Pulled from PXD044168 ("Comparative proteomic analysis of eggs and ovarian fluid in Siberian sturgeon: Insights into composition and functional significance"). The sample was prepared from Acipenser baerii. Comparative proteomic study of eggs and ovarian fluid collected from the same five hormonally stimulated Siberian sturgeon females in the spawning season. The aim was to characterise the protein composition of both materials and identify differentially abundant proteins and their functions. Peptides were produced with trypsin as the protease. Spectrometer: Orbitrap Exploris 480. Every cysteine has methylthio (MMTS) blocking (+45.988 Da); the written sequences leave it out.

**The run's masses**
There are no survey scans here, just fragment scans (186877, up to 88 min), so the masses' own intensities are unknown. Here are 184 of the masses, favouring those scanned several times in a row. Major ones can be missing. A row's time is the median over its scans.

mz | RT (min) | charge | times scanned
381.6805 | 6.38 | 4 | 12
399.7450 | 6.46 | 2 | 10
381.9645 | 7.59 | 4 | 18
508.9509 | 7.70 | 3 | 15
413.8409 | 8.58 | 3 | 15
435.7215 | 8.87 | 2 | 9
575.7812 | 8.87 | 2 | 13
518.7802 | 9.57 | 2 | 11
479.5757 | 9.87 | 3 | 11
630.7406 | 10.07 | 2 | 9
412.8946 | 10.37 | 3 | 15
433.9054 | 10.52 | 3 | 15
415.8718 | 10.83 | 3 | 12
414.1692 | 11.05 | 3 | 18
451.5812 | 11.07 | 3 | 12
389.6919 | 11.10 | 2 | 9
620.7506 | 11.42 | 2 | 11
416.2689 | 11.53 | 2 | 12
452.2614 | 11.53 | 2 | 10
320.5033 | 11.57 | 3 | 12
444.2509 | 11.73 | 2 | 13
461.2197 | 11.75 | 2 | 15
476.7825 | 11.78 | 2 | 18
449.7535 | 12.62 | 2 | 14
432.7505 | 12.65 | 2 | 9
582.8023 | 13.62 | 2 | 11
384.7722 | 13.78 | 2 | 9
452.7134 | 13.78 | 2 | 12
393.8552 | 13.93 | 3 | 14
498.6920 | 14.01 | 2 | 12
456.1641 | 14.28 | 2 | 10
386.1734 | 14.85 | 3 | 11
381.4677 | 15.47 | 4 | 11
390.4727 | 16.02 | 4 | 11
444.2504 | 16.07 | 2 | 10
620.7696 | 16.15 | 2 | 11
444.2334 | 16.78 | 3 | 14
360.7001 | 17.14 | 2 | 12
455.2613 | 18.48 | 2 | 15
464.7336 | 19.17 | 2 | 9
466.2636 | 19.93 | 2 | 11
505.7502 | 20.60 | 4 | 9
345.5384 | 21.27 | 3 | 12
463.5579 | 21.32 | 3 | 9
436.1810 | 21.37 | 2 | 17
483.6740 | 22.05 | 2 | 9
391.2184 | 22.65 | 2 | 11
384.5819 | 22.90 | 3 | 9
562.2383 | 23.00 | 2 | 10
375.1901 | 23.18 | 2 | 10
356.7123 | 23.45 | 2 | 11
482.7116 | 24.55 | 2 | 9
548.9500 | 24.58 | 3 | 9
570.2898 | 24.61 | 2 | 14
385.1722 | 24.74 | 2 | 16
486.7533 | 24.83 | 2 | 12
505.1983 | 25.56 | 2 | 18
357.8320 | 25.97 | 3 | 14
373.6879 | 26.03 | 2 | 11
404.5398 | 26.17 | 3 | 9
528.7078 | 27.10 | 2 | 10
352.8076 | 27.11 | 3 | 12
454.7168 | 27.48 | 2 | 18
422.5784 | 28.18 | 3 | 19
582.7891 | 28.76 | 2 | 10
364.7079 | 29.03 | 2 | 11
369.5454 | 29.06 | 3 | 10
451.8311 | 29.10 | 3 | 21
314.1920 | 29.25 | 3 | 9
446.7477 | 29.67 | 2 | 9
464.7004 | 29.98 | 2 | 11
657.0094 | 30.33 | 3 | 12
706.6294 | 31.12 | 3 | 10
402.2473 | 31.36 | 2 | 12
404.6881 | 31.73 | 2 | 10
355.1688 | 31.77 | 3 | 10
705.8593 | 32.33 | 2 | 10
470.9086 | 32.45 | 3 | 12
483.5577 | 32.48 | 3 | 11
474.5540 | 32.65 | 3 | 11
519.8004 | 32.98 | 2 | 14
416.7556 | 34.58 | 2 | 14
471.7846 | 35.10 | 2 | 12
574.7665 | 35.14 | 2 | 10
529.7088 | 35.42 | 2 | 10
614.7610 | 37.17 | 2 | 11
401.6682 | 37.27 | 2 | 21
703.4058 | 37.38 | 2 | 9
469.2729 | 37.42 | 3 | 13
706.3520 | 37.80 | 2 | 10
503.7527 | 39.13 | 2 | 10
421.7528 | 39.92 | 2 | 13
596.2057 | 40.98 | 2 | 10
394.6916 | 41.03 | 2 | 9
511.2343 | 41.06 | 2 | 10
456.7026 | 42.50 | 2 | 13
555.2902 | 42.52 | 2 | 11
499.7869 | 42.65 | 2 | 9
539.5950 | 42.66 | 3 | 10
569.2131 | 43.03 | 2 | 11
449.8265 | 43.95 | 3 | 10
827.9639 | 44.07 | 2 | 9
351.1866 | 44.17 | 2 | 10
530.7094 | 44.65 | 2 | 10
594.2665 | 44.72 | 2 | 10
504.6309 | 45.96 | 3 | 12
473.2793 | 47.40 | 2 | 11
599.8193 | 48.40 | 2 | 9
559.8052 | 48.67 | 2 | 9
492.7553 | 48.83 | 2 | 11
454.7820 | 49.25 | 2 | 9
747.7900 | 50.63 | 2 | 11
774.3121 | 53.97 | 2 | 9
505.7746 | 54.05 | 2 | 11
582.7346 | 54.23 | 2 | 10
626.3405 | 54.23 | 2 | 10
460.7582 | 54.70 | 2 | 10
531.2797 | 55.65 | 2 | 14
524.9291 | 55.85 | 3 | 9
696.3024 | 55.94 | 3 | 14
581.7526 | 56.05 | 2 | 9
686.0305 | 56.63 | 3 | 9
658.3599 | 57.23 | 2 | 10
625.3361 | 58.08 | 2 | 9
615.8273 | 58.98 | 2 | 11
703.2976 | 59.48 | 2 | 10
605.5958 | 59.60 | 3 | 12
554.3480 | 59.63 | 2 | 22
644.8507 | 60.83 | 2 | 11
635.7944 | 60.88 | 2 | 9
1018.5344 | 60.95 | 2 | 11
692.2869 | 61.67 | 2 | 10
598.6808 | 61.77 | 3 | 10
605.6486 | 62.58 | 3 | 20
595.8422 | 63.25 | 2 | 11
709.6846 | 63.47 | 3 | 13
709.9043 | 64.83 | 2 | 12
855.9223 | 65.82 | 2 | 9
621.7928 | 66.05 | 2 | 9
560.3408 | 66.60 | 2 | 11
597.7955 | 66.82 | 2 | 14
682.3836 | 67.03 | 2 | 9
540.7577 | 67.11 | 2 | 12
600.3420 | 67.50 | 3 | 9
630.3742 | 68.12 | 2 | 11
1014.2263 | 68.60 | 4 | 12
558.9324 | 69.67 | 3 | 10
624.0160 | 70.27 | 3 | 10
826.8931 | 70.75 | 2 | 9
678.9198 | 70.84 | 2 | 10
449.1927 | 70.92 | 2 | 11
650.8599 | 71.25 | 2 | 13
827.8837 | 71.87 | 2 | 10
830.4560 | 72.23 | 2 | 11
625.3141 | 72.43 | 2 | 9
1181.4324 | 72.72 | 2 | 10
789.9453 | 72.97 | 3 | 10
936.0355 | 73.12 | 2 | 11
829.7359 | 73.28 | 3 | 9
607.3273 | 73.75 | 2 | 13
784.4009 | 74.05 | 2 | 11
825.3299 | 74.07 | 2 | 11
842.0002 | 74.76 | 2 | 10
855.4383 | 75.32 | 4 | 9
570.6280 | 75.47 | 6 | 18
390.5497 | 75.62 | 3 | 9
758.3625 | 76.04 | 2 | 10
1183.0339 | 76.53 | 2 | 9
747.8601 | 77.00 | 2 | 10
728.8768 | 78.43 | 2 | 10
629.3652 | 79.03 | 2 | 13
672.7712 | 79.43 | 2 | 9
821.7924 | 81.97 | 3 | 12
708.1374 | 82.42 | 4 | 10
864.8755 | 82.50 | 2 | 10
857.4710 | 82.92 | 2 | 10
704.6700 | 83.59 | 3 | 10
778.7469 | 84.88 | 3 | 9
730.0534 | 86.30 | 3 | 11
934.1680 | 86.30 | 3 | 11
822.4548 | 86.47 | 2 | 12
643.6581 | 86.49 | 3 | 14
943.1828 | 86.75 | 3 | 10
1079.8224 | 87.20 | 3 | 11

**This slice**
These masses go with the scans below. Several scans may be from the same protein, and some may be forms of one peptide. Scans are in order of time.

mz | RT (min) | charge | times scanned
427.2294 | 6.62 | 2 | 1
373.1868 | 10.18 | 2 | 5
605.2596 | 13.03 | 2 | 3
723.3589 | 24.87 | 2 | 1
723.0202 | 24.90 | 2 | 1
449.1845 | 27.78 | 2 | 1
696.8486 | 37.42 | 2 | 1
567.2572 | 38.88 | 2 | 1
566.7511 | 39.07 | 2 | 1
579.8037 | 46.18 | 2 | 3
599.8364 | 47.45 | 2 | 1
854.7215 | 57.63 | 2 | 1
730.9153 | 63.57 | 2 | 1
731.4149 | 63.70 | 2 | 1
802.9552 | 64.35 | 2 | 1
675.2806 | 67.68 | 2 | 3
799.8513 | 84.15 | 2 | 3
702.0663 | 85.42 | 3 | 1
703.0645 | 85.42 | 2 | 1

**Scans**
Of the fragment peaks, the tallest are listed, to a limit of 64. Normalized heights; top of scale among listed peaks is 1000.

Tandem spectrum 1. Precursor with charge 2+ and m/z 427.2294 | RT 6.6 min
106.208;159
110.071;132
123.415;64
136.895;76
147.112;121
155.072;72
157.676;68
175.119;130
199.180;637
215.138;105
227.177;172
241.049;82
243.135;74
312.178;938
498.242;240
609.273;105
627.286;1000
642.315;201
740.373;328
Ion assignments:
m/z 175.119: y1 +R
m/z 312.178: y2 +H
m/z 498.242: y4 +AD
m/z 627.286: y5 +E
m/z 740.373: y6 +L
m/z 227.177: b2 +LL
m/z 609.273: y5-18
m/z 199.180: a2
m/z 215.138: internal-LE-28
m/z 243.135: internal-LE
m/z 110.071: H immonium
Call: LLEADHR
Assignment confidence: 99%

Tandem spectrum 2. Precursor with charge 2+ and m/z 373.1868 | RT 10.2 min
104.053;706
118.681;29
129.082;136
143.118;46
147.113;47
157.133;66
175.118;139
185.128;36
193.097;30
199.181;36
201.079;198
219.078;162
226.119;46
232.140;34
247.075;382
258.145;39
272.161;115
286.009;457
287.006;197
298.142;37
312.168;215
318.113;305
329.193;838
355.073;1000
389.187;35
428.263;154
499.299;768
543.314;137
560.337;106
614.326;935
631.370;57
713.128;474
Ion assignments:
m/z 175.118: y1 +R
m/z 232.140: y2 +G
m/z 329.193: y3 +P
m/z 428.263: y4 +V
m/z 499.299: y5 +A
m/z 614.326: y6 +D
m/z 247.075: b2 +MD
m/z 318.113: b3 +A
m/z 312.168: y3-17
m/z 219.078: a2
m/z 104.053: M immonium
Call: MDAVPGR
Assignment confidence: 99%

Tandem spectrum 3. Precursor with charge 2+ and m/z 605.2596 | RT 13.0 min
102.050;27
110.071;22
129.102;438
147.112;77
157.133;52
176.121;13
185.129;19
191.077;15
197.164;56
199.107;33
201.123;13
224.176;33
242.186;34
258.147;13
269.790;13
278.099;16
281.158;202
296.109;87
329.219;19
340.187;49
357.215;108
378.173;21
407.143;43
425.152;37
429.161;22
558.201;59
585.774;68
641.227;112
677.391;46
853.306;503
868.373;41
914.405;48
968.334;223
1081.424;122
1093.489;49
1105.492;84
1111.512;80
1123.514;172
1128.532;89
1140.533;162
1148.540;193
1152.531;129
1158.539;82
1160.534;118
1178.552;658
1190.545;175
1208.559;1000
Ion assignments:
m/z 147.112: y1 +K
m/z 296.109: y2 +C
m/z 425.152: y3 +E
m/z 641.227: y5 +SE
m/z 853.306: y7 +PD
m/z 968.334: y8 +D
m/z 1081.424: y9 +L
m/z 242.186: b2 +KL
m/z 357.215: b3 +D
m/z 914.405: b8
m/z 129.102: y1-18
m/z 278.099: y2-18
m/z 407.143: y3-18
m/z 224.176: b2-18
m/z 340.187: b3-17
m/z 329.219: a3
m/z 429.161: internal-PDSE
m/z 558.201: internal-PDSEE
Call: KLDPDSEECK
Assignment confidence: 99%

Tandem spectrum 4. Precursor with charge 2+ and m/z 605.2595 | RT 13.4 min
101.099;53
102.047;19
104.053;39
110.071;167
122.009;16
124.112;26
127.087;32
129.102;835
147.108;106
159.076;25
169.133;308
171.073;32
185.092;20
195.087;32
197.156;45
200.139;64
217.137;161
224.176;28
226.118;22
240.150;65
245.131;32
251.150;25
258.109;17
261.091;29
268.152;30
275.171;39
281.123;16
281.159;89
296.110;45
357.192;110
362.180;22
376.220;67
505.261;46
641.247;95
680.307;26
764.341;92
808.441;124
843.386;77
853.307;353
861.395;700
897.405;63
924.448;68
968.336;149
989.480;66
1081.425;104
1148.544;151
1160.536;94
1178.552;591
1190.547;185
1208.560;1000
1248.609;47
Same precursor as scan 3 and at about the same time. Recurring here: that scan's y2, y7, y8 and y9.
Ion assignments:
m/z 296.110: y2 +CK
m/z 853.307: y7
m/z 968.336: y8 +D
m/z 1081.425: y9 +L
m/z 129.102: y1-18
m/z 224.176: b2-18
Call: KLDPDSEECK
Assignment confidence: 90%

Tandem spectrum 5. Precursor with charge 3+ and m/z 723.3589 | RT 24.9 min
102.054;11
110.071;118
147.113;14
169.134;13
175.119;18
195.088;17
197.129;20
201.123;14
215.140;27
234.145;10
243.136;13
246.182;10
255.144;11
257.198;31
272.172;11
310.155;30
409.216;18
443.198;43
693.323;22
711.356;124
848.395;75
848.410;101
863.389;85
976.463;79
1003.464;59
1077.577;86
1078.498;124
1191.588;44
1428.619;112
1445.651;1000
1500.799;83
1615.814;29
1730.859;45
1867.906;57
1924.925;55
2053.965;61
Ion assignments:
m/z 175.119: y1 +R
m/z 711.356: y7
m/z 848.410: y8 +H
m/z 1078.498: y10 +TE
m/z 1191.588: y11 +I
m/z 1500.799: y14 +PVL
m/z 1615.814: y15 +D
m/z 1730.859: y16 +D
m/z 1867.906: y17 +H
m/z 1924.925: y18 +G
m/z 2053.965: y19 +E
m/z 243.136: b2 +IE
m/z 863.389: b8
m/z 976.463: b9 +L
m/z 215.140: a2
m/z 102.054: E immonium
m/z 110.071: H immonium
Call: IEGHDDPVLITEHGDLGHGR with an M+1 precursor
Assignment confidence: 50%
Lower-ranked matches: IEGHDDPVLITEHGDIGHGR with an M+1 precursor, 50%
The sequence fits with Ile and with Leu.

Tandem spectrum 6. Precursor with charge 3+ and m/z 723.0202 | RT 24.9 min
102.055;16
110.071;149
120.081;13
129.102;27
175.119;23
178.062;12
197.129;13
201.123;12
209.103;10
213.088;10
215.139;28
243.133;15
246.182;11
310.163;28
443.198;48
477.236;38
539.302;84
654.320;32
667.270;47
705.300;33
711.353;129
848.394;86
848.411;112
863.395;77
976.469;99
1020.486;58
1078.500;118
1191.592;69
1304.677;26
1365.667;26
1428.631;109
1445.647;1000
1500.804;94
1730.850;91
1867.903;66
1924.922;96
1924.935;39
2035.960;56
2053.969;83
Ion assignments:
m/z 175.119: y1 +R
m/z 539.302: y5
m/z 654.320: y6 +D
m/z 711.353: y7 +G
m/z 848.411: y8 +H
m/z 1078.500: y10 +TE
m/z 1191.592: y11 +I
m/z 1304.677: y12 +L
m/z 1500.804: y14 +PV
m/z 1730.850: y16 +DD
m/z 1867.903: y17 +H
m/z 1924.922: y18 +G
m/z 2053.969: y19 +E
m/z 243.133: b2 +IE
m/z 667.270: b6
m/z 863.395: b8 +PV
m/z 976.469: b9 +L
m/z 2035.960: y19-18
m/z 215.139: a2
m/z 197.129: internal-PV
m/z 213.088: internal-DP
m/z 102.055: E immonium
m/z 110.071: H immonium
Call: IEGHDDPVLITEHGDLGHGR
Assignment confidence: 50%
Lower-ranked matches: IEGHDDPVLITEHGDIGHGR, 50%
The sequence fits with Ile and with Leu.

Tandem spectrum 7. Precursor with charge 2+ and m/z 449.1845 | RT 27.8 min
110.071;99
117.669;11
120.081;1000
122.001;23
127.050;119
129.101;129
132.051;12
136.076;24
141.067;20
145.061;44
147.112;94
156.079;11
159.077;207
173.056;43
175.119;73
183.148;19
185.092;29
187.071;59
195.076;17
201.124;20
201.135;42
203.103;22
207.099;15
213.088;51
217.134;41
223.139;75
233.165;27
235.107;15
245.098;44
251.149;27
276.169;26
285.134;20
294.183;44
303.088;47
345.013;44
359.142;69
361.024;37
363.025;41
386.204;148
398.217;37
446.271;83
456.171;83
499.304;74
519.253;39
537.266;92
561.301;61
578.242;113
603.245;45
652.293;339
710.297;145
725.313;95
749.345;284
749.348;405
Ion assignments:
m/z 175.119: y1 +R
m/z 446.271: y4 +SAL
m/z 561.301: y5 +D
m/z 710.297: y6 +C
m/z 187.071: b2 +DA
m/z 159.077: a2
Call: DACDSALR with an M+1 precursor
Assignment confidence: 75%
Lower-ranked matches: another sequence or form, 25%

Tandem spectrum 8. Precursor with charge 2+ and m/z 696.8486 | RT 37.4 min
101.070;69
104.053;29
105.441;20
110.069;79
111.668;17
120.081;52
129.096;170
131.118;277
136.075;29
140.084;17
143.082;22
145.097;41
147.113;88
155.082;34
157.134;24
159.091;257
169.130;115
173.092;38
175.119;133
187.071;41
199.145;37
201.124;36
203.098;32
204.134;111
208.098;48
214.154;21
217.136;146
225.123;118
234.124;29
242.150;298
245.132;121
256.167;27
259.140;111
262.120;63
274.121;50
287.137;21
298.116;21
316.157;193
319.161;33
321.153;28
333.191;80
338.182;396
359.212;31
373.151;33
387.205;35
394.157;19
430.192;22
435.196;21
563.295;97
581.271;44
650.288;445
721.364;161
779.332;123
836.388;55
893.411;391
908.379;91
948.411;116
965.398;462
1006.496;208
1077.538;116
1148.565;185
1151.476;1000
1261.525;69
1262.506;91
Ion assignments:
m/z 175.119: y1 +R
m/z 563.295: y4 +PYQ
m/z 721.364: y6 +SA
m/z 836.388: y7 +D
m/z 893.411: y8 +G
m/z 1006.496: y9 +L
m/z 1077.538: y10 +A
m/z 1148.565: y11 +A
m/z 245.132: b2 +LM
m/z 387.205: b4 +AA
m/z 217.136: a2
m/z 359.212: a4
m/z 242.150: internal-ALG
m/z 256.167: internal-AAL
m/z 274.121: internal-MAA
m/z 101.070: Q immonium
m/z 104.053: M immonium
m/z 136.075: Y immonium
Call: LMAALGDSAPYQR
Assignment confidence: 99%

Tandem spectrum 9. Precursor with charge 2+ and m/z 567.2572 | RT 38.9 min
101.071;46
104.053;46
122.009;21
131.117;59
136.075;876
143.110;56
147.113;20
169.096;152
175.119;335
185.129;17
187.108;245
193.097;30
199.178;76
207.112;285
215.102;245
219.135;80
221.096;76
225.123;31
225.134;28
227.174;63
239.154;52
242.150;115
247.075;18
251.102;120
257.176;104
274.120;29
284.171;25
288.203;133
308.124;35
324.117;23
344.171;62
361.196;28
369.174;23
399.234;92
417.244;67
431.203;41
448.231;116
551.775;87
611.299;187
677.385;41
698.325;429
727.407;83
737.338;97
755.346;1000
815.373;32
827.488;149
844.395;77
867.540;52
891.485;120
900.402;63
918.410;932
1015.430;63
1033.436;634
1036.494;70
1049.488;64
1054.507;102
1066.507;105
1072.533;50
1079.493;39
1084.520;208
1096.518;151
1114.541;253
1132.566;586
Ion assignments:
m/z 175.119: y1 +R
m/z 361.196: y2 +W
m/z 448.231: y3 +S
m/z 698.325: y5 +SY
m/z 755.346: y6 +G
m/z 918.410: y7 +Y
m/z 1033.436: y8 +D
m/z 215.102: b2 +VD
m/z 344.171: y2-17
m/z 431.203: y3-17
m/z 737.338: y6-18
m/z 369.174: y6-18^2
m/z 900.402: y7-18
m/z 1015.430: y8-18
m/z 187.108: a2
m/z 251.102: internal-SY
m/z 274.120: internal-SW
m/z 308.124: internal-YGS
m/z 136.075: Y immonium
Call: VDYGSYSWR with an M+1 precursor
Assignment confidence: 99%

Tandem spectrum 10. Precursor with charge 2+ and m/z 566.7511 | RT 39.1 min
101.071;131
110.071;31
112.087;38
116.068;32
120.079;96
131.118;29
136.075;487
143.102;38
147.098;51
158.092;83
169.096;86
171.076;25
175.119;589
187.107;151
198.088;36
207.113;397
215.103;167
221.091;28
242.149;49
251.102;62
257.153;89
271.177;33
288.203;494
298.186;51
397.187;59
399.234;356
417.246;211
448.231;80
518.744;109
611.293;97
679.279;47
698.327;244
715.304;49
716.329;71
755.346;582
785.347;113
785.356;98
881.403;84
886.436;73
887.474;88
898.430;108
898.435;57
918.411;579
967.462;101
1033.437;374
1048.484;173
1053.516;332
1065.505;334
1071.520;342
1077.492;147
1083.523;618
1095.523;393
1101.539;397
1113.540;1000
Ion assignments:
m/z 175.119: y1 +R
m/z 448.231: y3 +SW
m/z 611.293: y4 +Y
m/z 698.327: y5 +S
m/z 755.346: y6 +G
m/z 918.411: y7 +Y
m/z 1033.437: y8 +D
m/z 215.103: b2 +VD
m/z 158.092: y1-17
m/z 187.107: a2
m/z 112.087: R-17 immonium
m/z 136.075: Y immonium
Call: VDYGSYSWR
Assignment confidence: 90%

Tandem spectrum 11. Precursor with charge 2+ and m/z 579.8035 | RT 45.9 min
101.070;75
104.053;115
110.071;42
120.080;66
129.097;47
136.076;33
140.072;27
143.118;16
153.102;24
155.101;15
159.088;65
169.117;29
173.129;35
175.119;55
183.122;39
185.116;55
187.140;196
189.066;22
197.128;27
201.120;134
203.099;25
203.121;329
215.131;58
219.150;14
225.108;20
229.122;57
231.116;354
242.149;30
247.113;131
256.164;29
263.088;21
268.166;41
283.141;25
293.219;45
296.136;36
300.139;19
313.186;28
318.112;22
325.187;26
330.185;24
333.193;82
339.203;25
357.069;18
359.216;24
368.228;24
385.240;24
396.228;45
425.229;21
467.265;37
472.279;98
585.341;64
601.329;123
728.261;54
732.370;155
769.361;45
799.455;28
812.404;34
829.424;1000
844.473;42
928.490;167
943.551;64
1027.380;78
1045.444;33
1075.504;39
Ion assignments:
m/z 175.119: y1 +R
m/z 601.329: y5
m/z 732.370: y6 +M
m/z 829.424: y7 +P
m/z 928.490: y8 +V
m/z 231.116: b2 +MV
m/z 330.185: b3 +V
m/z 368.228: y3-17
m/z 812.404: y7-17
m/z 203.121: a2
m/z 197.128: internal-VP
m/z 104.053: M immonium
Call: MVVPMESPIR
Assignment confidence: 99%

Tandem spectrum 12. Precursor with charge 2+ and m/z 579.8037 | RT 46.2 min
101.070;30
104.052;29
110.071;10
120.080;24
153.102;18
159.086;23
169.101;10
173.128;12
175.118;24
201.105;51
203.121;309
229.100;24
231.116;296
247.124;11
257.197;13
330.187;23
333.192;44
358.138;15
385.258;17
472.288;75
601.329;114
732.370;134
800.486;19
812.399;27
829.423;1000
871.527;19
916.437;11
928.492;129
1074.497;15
Same precursor as scan 11 and at about the same time. The peaks in common include scan 11's b2, b3, y1, y5, y6, y7 and y8.
Ion assignments:
m/z 175.118: y1 +R
m/z 385.258: y3 +PI
m/z 472.288: y4 +S
m/z 601.329: y5 +E
m/z 732.370: y6 +M
m/z 829.423: y7 +P
m/z 928.492: y8 +V
m/z 231.116: b2 +MV
m/z 330.187: b3 +V
m/z 812.399: y7-17
m/z 203.121: a2
m/z 201.105: internal-PM-28
m/z 229.100: internal-PM
m/z 104.052: M immonium
Call: MVVPMESPIR
Assignment confidence: 99%

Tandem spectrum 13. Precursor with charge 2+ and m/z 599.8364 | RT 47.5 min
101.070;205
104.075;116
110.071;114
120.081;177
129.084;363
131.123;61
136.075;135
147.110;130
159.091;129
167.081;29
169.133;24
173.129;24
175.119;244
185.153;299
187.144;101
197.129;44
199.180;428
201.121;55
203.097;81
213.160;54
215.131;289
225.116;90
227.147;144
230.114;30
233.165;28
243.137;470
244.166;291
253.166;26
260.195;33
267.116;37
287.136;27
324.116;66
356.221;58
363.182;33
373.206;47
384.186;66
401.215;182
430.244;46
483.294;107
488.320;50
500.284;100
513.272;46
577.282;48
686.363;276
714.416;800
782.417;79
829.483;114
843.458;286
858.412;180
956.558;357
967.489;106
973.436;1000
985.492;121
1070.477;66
Ion assignments:
m/z 175.119: y1 +R
m/z 488.320: y4 +LTV
m/z 714.416: y6 +PE
m/z 843.458: y7 +E
m/z 956.558: y8 +I
m/z 243.137: b2 +IE
m/z 356.221: b3 +I
Call: IEIEPELTVR
Assignment confidence: 75%
Lower-ranked matches: another sequence or form, 25%

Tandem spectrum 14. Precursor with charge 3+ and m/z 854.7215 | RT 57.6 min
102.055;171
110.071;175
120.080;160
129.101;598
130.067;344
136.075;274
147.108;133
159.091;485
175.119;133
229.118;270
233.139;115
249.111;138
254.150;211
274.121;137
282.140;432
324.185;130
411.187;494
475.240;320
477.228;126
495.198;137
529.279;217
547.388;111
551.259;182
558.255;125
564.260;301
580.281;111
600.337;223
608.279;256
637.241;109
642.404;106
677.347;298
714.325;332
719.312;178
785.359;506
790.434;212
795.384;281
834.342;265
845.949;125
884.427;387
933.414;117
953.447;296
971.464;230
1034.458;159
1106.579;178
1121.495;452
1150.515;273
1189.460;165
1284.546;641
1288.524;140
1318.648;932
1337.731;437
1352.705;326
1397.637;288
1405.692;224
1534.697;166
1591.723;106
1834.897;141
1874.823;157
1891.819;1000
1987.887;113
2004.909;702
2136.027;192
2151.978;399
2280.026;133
Ion assignments:
m/z 175.119: y1 +R
m/z 475.240: y3 +HY
m/z 719.312: y5 +ED
m/z 834.342: y6 +D
m/z 933.414: y7 +V
m/z 1034.458: y8 +T
m/z 1121.495: y9 +S
m/z 1284.546: y10 +Y
m/z 1397.637: y11 +I
m/z 1534.697: y12 +H
m/z 1591.723: y13 +G
m/z 1891.819: y16 +GNE
m/z 2004.909: y17 +L
m/z 2151.978: y18 +F
m/z 282.140: b3 +(-17.03)-QAV
m/z 411.187: b4 +E
m/z 558.255: b5 +F
m/z 971.464: b9
m/z 1874.823: y16-17
m/z 1987.887: y17-17
m/z 953.447: b9-18
m/z 254.150: a3
m/z 229.118: internal-VE
m/z 102.055: E immonium
m/z 110.071: H immonium
m/z 120.080: F immonium
m/z 136.075: Y immonium
Call: (-17.03)-QAVEFLGNEGHIYSTVDEDHYR
Assignment confidence: 99%
Probably co-isolated: AHDGGIYAVSWSPDSTQLLSASGDK, charge 3, m/z 854.74; its peaks: y5 477.228, b6 551.259, y6 564.260, y7 677.347, b7 714.325, b8 785.359, y8 790.434, b9 884.427, y11 1106.579, y13 1318.648, y14 1405.692

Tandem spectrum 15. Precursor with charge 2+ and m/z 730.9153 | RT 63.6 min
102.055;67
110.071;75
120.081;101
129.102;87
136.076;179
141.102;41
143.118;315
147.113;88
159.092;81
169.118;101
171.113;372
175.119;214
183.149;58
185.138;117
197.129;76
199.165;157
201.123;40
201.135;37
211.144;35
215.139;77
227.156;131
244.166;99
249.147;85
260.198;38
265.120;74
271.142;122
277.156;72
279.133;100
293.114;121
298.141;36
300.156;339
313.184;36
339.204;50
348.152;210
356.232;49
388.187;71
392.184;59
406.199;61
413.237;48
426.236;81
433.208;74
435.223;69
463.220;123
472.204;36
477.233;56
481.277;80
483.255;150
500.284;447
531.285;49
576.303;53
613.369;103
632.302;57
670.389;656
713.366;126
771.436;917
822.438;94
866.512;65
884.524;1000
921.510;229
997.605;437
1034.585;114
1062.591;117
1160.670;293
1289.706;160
Ion assignments:
m/z 175.119: y1 +R
m/z 500.284: y4 +PVE
m/z 613.369: y5 +I
m/z 670.389: y6 +G
m/z 771.436: y7 +T
m/z 884.524: y8 +L
m/z 997.605: y9 +L
m/z 1160.670: y10 +Y
m/z 1289.706: y11 +E
m/z 171.113: b2 +AV
m/z 300.156: b3 +E
m/z 463.220: b4 +Y
m/z 576.303: b5 +L
m/z 483.255: y4-17
m/z 866.512: y8-18
m/z 143.118: a2
m/z 435.223: a4
m/z 183.149: internal-IP-28
m/z 197.129: internal-PV
m/z 211.144: internal-IP
m/z 215.139: internal-LT
m/z 265.120: internal-EY-28
m/z 277.156: internal-YL
m/z 293.114: internal-EY
m/z 388.187: internal-EYL-18
m/z 392.184: internal-VEY
m/z 406.199: internal-EYL
m/z 102.055: E immonium
m/z 136.076: Y immonium
Call: AVEYLLTGIPVER with an M+1 precursor
Assignment confidence: 99%

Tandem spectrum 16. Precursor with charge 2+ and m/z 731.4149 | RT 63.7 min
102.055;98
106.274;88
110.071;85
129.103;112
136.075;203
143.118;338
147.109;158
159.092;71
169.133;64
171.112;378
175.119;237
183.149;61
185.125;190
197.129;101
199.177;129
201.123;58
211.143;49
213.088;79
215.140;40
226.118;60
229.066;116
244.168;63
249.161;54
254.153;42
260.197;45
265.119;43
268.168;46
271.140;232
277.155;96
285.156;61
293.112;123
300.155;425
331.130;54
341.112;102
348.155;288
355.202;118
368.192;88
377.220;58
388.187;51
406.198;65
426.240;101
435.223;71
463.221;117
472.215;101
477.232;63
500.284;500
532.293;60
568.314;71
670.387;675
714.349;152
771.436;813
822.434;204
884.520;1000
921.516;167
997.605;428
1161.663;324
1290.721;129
Ion assignments:
m/z 175.119: y1 +R
m/z 500.284: y4 +PVE
m/z 670.387: y6 +GI
m/z 771.436: y7 +T
m/z 884.520: y8 +L
m/z 997.605: y9 +L
m/z 171.112: b2 +AV
m/z 300.155: b3 +E
m/z 463.221: b4 +Y
m/z 377.220: y7-18^2
m/z 143.118: a2
m/z 435.223: a4
m/z 169.133: internal-PV-28
m/z 183.149: internal-IP-28
m/z 197.129: internal-PV
m/z 211.143: internal-IP
m/z 215.140: internal-LT
m/z 249.161: internal-YL-28
m/z 265.119: internal-EY-28
m/z 268.168: internal-GIP
m/z 277.155: internal-YL
m/z 293.112: internal-EY
m/z 388.187: internal-EYL-18
m/z 406.198: internal-EYL
m/z 102.055: E immonium
m/z 136.075: Y immonium
Call: AVEYLLTGIPVER with an M+2 precursor
Assignment confidence: 99%

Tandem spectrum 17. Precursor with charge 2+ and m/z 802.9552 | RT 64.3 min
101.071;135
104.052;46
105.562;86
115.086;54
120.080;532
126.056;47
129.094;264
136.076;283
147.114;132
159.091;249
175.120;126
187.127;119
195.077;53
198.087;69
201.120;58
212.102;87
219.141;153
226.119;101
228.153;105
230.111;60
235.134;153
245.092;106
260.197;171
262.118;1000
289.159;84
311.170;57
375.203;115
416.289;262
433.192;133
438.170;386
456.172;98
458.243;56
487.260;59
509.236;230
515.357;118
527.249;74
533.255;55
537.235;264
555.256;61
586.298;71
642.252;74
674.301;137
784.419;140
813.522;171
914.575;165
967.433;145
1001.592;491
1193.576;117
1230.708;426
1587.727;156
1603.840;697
Ion assignments:
m/z 147.114: y1 +K
m/z 260.197: y2 +L
m/z 416.289: y4 +GV
m/z 515.357: y5 +V
m/z 813.522: y8 +AQV
m/z 914.575: y9 +T
m/z 1001.592: y10 +S
m/z 1230.708: y12 +TQ
m/z 262.118: b2 +FN
m/z 375.203: b3 +I
m/z 245.092: b2-17
m/z 458.243: b4-18
m/z 586.298: b5-18
m/z 101.071: Q immonium
m/z 120.080: F immonium
Call: FNITQSTAQVVGVLK
Assignment confidence: 99%

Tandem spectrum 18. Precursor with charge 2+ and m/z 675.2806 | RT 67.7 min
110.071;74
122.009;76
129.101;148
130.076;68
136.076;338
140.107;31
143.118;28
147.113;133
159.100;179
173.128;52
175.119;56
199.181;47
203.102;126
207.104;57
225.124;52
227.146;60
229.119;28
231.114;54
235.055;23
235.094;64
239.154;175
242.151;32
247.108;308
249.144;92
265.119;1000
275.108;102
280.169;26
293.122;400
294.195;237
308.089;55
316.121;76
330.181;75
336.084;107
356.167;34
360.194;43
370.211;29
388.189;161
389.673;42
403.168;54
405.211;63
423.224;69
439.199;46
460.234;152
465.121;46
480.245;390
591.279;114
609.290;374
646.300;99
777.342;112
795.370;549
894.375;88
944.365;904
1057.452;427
Ion assignments:
m/z 147.113: y1 +K
m/z 423.224: y3 +EF
m/z 480.245: y4 +G
m/z 609.290: y5 +E
m/z 795.370: y6 +W
m/z 944.365: y7 +C
m/z 1057.452: y8 +L
m/z 129.101: y1-18
m/z 405.211: y3-18
m/z 591.279: y5-18
m/z 389.673: y6-17^2
m/z 388.189: b3-18
m/z 265.119: a2
m/z 308.089: internal-CW-28
m/z 336.084: internal-CW
m/z 136.076: Y immonium
Call: EYLCWEGEFK
Assignment confidence: 99%

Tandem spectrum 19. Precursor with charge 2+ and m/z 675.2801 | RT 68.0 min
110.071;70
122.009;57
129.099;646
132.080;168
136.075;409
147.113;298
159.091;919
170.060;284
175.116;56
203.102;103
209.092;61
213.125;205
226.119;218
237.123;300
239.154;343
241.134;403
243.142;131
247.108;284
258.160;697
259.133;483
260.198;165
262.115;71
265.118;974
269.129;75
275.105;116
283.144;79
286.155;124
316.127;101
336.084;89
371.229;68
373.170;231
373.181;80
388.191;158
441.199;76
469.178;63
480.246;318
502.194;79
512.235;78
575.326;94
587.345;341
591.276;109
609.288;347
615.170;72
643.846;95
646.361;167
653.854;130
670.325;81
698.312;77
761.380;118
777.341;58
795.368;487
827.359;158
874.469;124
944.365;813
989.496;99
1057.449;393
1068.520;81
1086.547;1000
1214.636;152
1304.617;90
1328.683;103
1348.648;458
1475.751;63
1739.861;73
Same precursor as scan 18 and at about the same time. Recurring here: that scan's y1, y4, y5, y6, y7 and y8.
Ion assignments:
m/z 147.113: y1 +K
m/z 480.246: y4 +GEF
m/z 609.288: y5 +E
m/z 795.368: y6 +W
m/z 944.365: y7 +C
m/z 1057.449: y8 +L
m/z 591.276: y5-18
m/z 275.105: b2-18
m/z 388.191: b3-18
m/z 265.118: a2
m/z 502.194: internal-WEGE
m/z 136.075: Y immonium
m/z 159.091: W immonium
Call: EYLCWEGEFK
Assignment confidence: 99%

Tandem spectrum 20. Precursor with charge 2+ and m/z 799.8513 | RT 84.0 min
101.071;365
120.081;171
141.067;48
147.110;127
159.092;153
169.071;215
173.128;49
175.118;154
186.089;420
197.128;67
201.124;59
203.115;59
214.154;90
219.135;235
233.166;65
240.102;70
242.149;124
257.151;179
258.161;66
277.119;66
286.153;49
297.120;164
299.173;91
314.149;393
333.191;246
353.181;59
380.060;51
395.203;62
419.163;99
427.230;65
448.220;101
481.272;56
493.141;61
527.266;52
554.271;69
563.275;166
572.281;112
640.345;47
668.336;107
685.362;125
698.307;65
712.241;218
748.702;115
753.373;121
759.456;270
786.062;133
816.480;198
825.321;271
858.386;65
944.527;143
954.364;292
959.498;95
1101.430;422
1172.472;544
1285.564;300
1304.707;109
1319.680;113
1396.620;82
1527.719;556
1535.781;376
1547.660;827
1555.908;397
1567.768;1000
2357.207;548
Ion assignments:
m/z 333.191: y2 +WK
m/z 448.220: y3 +D
m/z 712.241: y5 +CD
m/z 825.321: y6 +L
m/z 954.364: y7 +E
m/z 1101.430: y8 +F
m/z 1172.472: y9 +A
m/z 1285.564: y10 +L
m/z 186.089: b2 +GQ
m/z 314.149: b3 +Q
m/z 427.230: b4 +L
m/z 698.307: y11-18^2
m/z 297.120: b3-17
m/z 286.153: a3
m/z 380.060: internal-CDD
m/z 493.141: internal-LCDD
m/z 101.071: Q immonium
m/z 120.081: F immonium
m/z 159.092: W immonium
Call: GQQLAFELCDDWK
Assignment confidence: 99%

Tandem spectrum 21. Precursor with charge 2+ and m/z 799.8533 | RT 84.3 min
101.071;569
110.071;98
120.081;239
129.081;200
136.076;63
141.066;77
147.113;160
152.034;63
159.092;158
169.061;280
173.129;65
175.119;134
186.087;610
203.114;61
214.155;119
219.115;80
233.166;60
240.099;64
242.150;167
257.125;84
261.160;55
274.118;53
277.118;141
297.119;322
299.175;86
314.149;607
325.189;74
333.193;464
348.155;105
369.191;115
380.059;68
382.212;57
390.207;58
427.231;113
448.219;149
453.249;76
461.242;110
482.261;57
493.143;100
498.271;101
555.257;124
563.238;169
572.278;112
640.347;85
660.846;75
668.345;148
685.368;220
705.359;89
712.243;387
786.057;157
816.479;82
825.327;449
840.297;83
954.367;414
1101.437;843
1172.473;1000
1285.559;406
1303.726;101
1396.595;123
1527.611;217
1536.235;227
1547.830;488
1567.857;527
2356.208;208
Same precursor as scan 20 and at about the same time. Shared peaks include that scan's y2, y3, y5, y6, y7, y8, y9 and y10.
Ion assignments:
m/z 147.113: y1 +K
m/z 333.193: y2 +W
m/z 448.219: y3 +D
m/z 712.243: y5 +CD
m/z 825.327: y6 +L
m/z 954.367: y7 +E
m/z 1101.437: y8 +F
m/z 1172.473: y9 +A
m/z 1285.559: y10 +L
m/z 186.087: b2 +GQ
m/z 314.149: b3 +Q
m/z 427.231: b4 +L
m/z 498.271: b5 +A
m/z 1396.595: y11-17
m/z 169.061: b2-17
m/z 297.119: b3-17
m/z 214.155: internal-QL-28
m/z 219.115: internal-AF
m/z 242.150: internal-QL
m/z 257.125: internal-QQ
m/z 277.118: internal-FE
m/z 348.155: internal-AFE
m/z 380.059: internal-CDD
m/z 461.242: internal-LAFE
m/z 493.143: internal-LCDD
m/z 101.071: Q immonium
m/z 120.081: F immonium
m/z 159.092: W immonium
Call: GQQLAFELCDDWK
Assignment confidence: 99%

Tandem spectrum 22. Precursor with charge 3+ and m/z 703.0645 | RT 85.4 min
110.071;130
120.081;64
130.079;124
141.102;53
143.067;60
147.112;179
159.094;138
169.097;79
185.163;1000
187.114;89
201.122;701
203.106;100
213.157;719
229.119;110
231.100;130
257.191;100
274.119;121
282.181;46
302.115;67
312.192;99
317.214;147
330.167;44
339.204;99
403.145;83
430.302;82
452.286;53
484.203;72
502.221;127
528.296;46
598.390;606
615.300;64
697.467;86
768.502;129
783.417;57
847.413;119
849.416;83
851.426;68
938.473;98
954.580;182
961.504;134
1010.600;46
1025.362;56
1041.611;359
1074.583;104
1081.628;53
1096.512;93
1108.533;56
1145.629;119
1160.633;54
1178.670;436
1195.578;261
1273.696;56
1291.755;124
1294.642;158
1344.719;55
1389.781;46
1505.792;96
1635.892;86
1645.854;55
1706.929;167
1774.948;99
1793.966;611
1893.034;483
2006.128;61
Ion assignments:
m/z 147.112: y1 +K
m/z 317.214: y3 +GI
m/z 430.302: y4 +L
m/z 598.390: y6 +PA
m/z 697.467: y7 +V
m/z 768.502: y8 +A
m/z 954.580: y9 +W
m/z 1041.611: y10 +S
m/z 1178.670: y11 +H
m/z 1291.755: y12 +L
m/z 213.157: b2 +VL
m/z 1774.948: y17-18
m/z 452.286: b5-18
m/z 185.163: a2
m/z 141.102: internal-PA-28
m/z 169.097: internal-PA
m/z 274.119: internal-SW
m/z 282.181: internal-PAL
m/z 339.204: internal-AVPA
m/z 403.145: internal-SAED
m/z 110.071: H immonium
m/z 159.094: W immonium
Call: VLVSAEDVLHSWAVPALGIK with an M+3 precursor
Assignment confidence: 99%

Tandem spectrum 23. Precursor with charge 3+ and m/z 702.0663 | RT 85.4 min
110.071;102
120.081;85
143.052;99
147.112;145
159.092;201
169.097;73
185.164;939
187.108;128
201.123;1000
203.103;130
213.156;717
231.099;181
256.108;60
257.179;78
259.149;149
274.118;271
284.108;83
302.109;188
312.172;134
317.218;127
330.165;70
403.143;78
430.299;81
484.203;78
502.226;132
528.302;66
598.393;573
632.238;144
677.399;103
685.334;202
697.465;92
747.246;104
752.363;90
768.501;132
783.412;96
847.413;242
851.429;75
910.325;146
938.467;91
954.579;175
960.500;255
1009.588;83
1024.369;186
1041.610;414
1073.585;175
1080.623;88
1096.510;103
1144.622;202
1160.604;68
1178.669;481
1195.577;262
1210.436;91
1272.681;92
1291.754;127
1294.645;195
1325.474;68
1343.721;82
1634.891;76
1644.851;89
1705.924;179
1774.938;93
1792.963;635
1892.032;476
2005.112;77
Ion assignments:
m/z 147.112: y1 +K
m/z 317.218: y3 +GI
m/z 430.299: y4 +L
m/z 598.393: y6 +PA
m/z 697.465: y7 +V
m/z 768.501: y8 +A
m/z 954.579: y9 +W
m/z 1041.610: y10 +S
m/z 1178.669: y11 +H
m/z 1291.754: y12 +L
m/z 1634.891: y15 +EDV
m/z 1705.924: y16 +A
m/z 1792.963: y17 +S
m/z 1892.032: y18 +V
m/z 2005.112: y19 +L
m/z 1774.938: y17-18
m/z 185.164: a2
m/z 169.097: internal-PA
m/z 187.108: internal-VS
m/z 256.108: internal-SW-18
m/z 274.118: internal-SW
m/z 403.143: internal-SAED
m/z 110.071: H immonium
m/z 159.092: W immonium
Call: VLVSAEDVLHSWAVPALGIK
Assignment confidence: 99%
Probably co-isolated: DITETEAAQALLTAM(+15.99)HLMK, charge 3, m/z 701.69; its peaks: b3 330.165, y7 847.413, y8 960.500, y9 1073.585, y10 1144.622, y11 1272.681, y12 1343.721, y15 1644.851

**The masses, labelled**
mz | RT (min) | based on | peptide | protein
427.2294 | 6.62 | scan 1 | LLEADHR | COII
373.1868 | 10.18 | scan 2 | MDAVPGR | COII
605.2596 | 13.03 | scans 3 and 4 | KLDPDSEECK | eef1g
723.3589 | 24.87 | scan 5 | IEGHDDPVLITEHGDLGHGR with an M+1 precursor (I or L uncertain) | F-actin-capping protein subunit alpha (A0A444V2V3)
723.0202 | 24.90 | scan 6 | IEGHDDPVLITEHGDLGHGR (I or L uncertain) | F-actin-capping protein subunit alpha (A0A444V2V3)
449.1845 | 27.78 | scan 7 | DACDSALR with an M+1 precursor (uncertain) | F-actin-capping protein subunit alpha (A0A444V2V3), if the peptide is right
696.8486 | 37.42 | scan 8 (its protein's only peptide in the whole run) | LMAALGDSAPYQR | Heme-binding protein 1 (A0A444UQM1) (rests on one peptide)
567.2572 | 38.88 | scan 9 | VDYGSYSWR with an M+1 precursor | eef1g
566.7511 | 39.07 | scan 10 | VDYGSYSWR | eef1g
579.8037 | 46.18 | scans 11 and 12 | MVVPMESPIR | COII
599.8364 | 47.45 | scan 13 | IEIEPELTVR (uncertain) | UV excision repair protein RAD23 (A0AAD8CKR7), if the peptide is right
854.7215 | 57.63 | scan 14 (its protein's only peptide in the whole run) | (-17.03)-QAVEFLGNEGHIYSTVDEDHYR | Replication factor A protein 2 (A0A662YLU0) (rests on one peptide)
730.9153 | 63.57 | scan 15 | AVEYLLTGIPVER with an M+1 precursor | a variant or close relative of UV excision repair protein RAD23 (A0AAD8CKR7)
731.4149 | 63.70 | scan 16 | AVEYLLTGIPVER with an M+2 precursor | a variant or close relative of UV excision repair protein RAD23 (A0AAD8CKR7)
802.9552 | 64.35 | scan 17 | FNITQSTAQVVGVLK | F-actin-capping protein subunit alpha (A0A444V2V3)
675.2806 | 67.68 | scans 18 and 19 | EYLCWEGEFK | eef1g
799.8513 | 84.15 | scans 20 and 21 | GQQLAFELCDDWK | eef1g
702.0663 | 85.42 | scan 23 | VLVSAEDVLHSWAVPALGIK | COII
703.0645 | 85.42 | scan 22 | VLVSAEDVLHSWAVPALGIK with an M+3 precursor | COII

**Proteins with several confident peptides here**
- Scans 1, 2, 11, 12, 22 and 23: 4 peptides of Cytochrome c oxidase subunit 2 (COII, T1WFR0, Acipenser ruthenus). These scans cover residues 135-178 of its 230 residues.
- Scans 3, 4, 9, 10, 18, 19, 20 and 21: 4 peptides of Elongation factor 1-gamma-A-like (eef1g, A0AAD8CGI8, Acipenser oxyrinchus). These scans cover residues 350-381 and 386-395 of its 408 residues.
- Scans 5, 6 and 17: 2 peptides of F-actin-capping protein subunit alpha (EOD39_17661, A0A444V2V3, Acipenser ruthenus). These scans cover residues 67-86 and 179-193 of its 286 residues. Scan 7 may belong here too.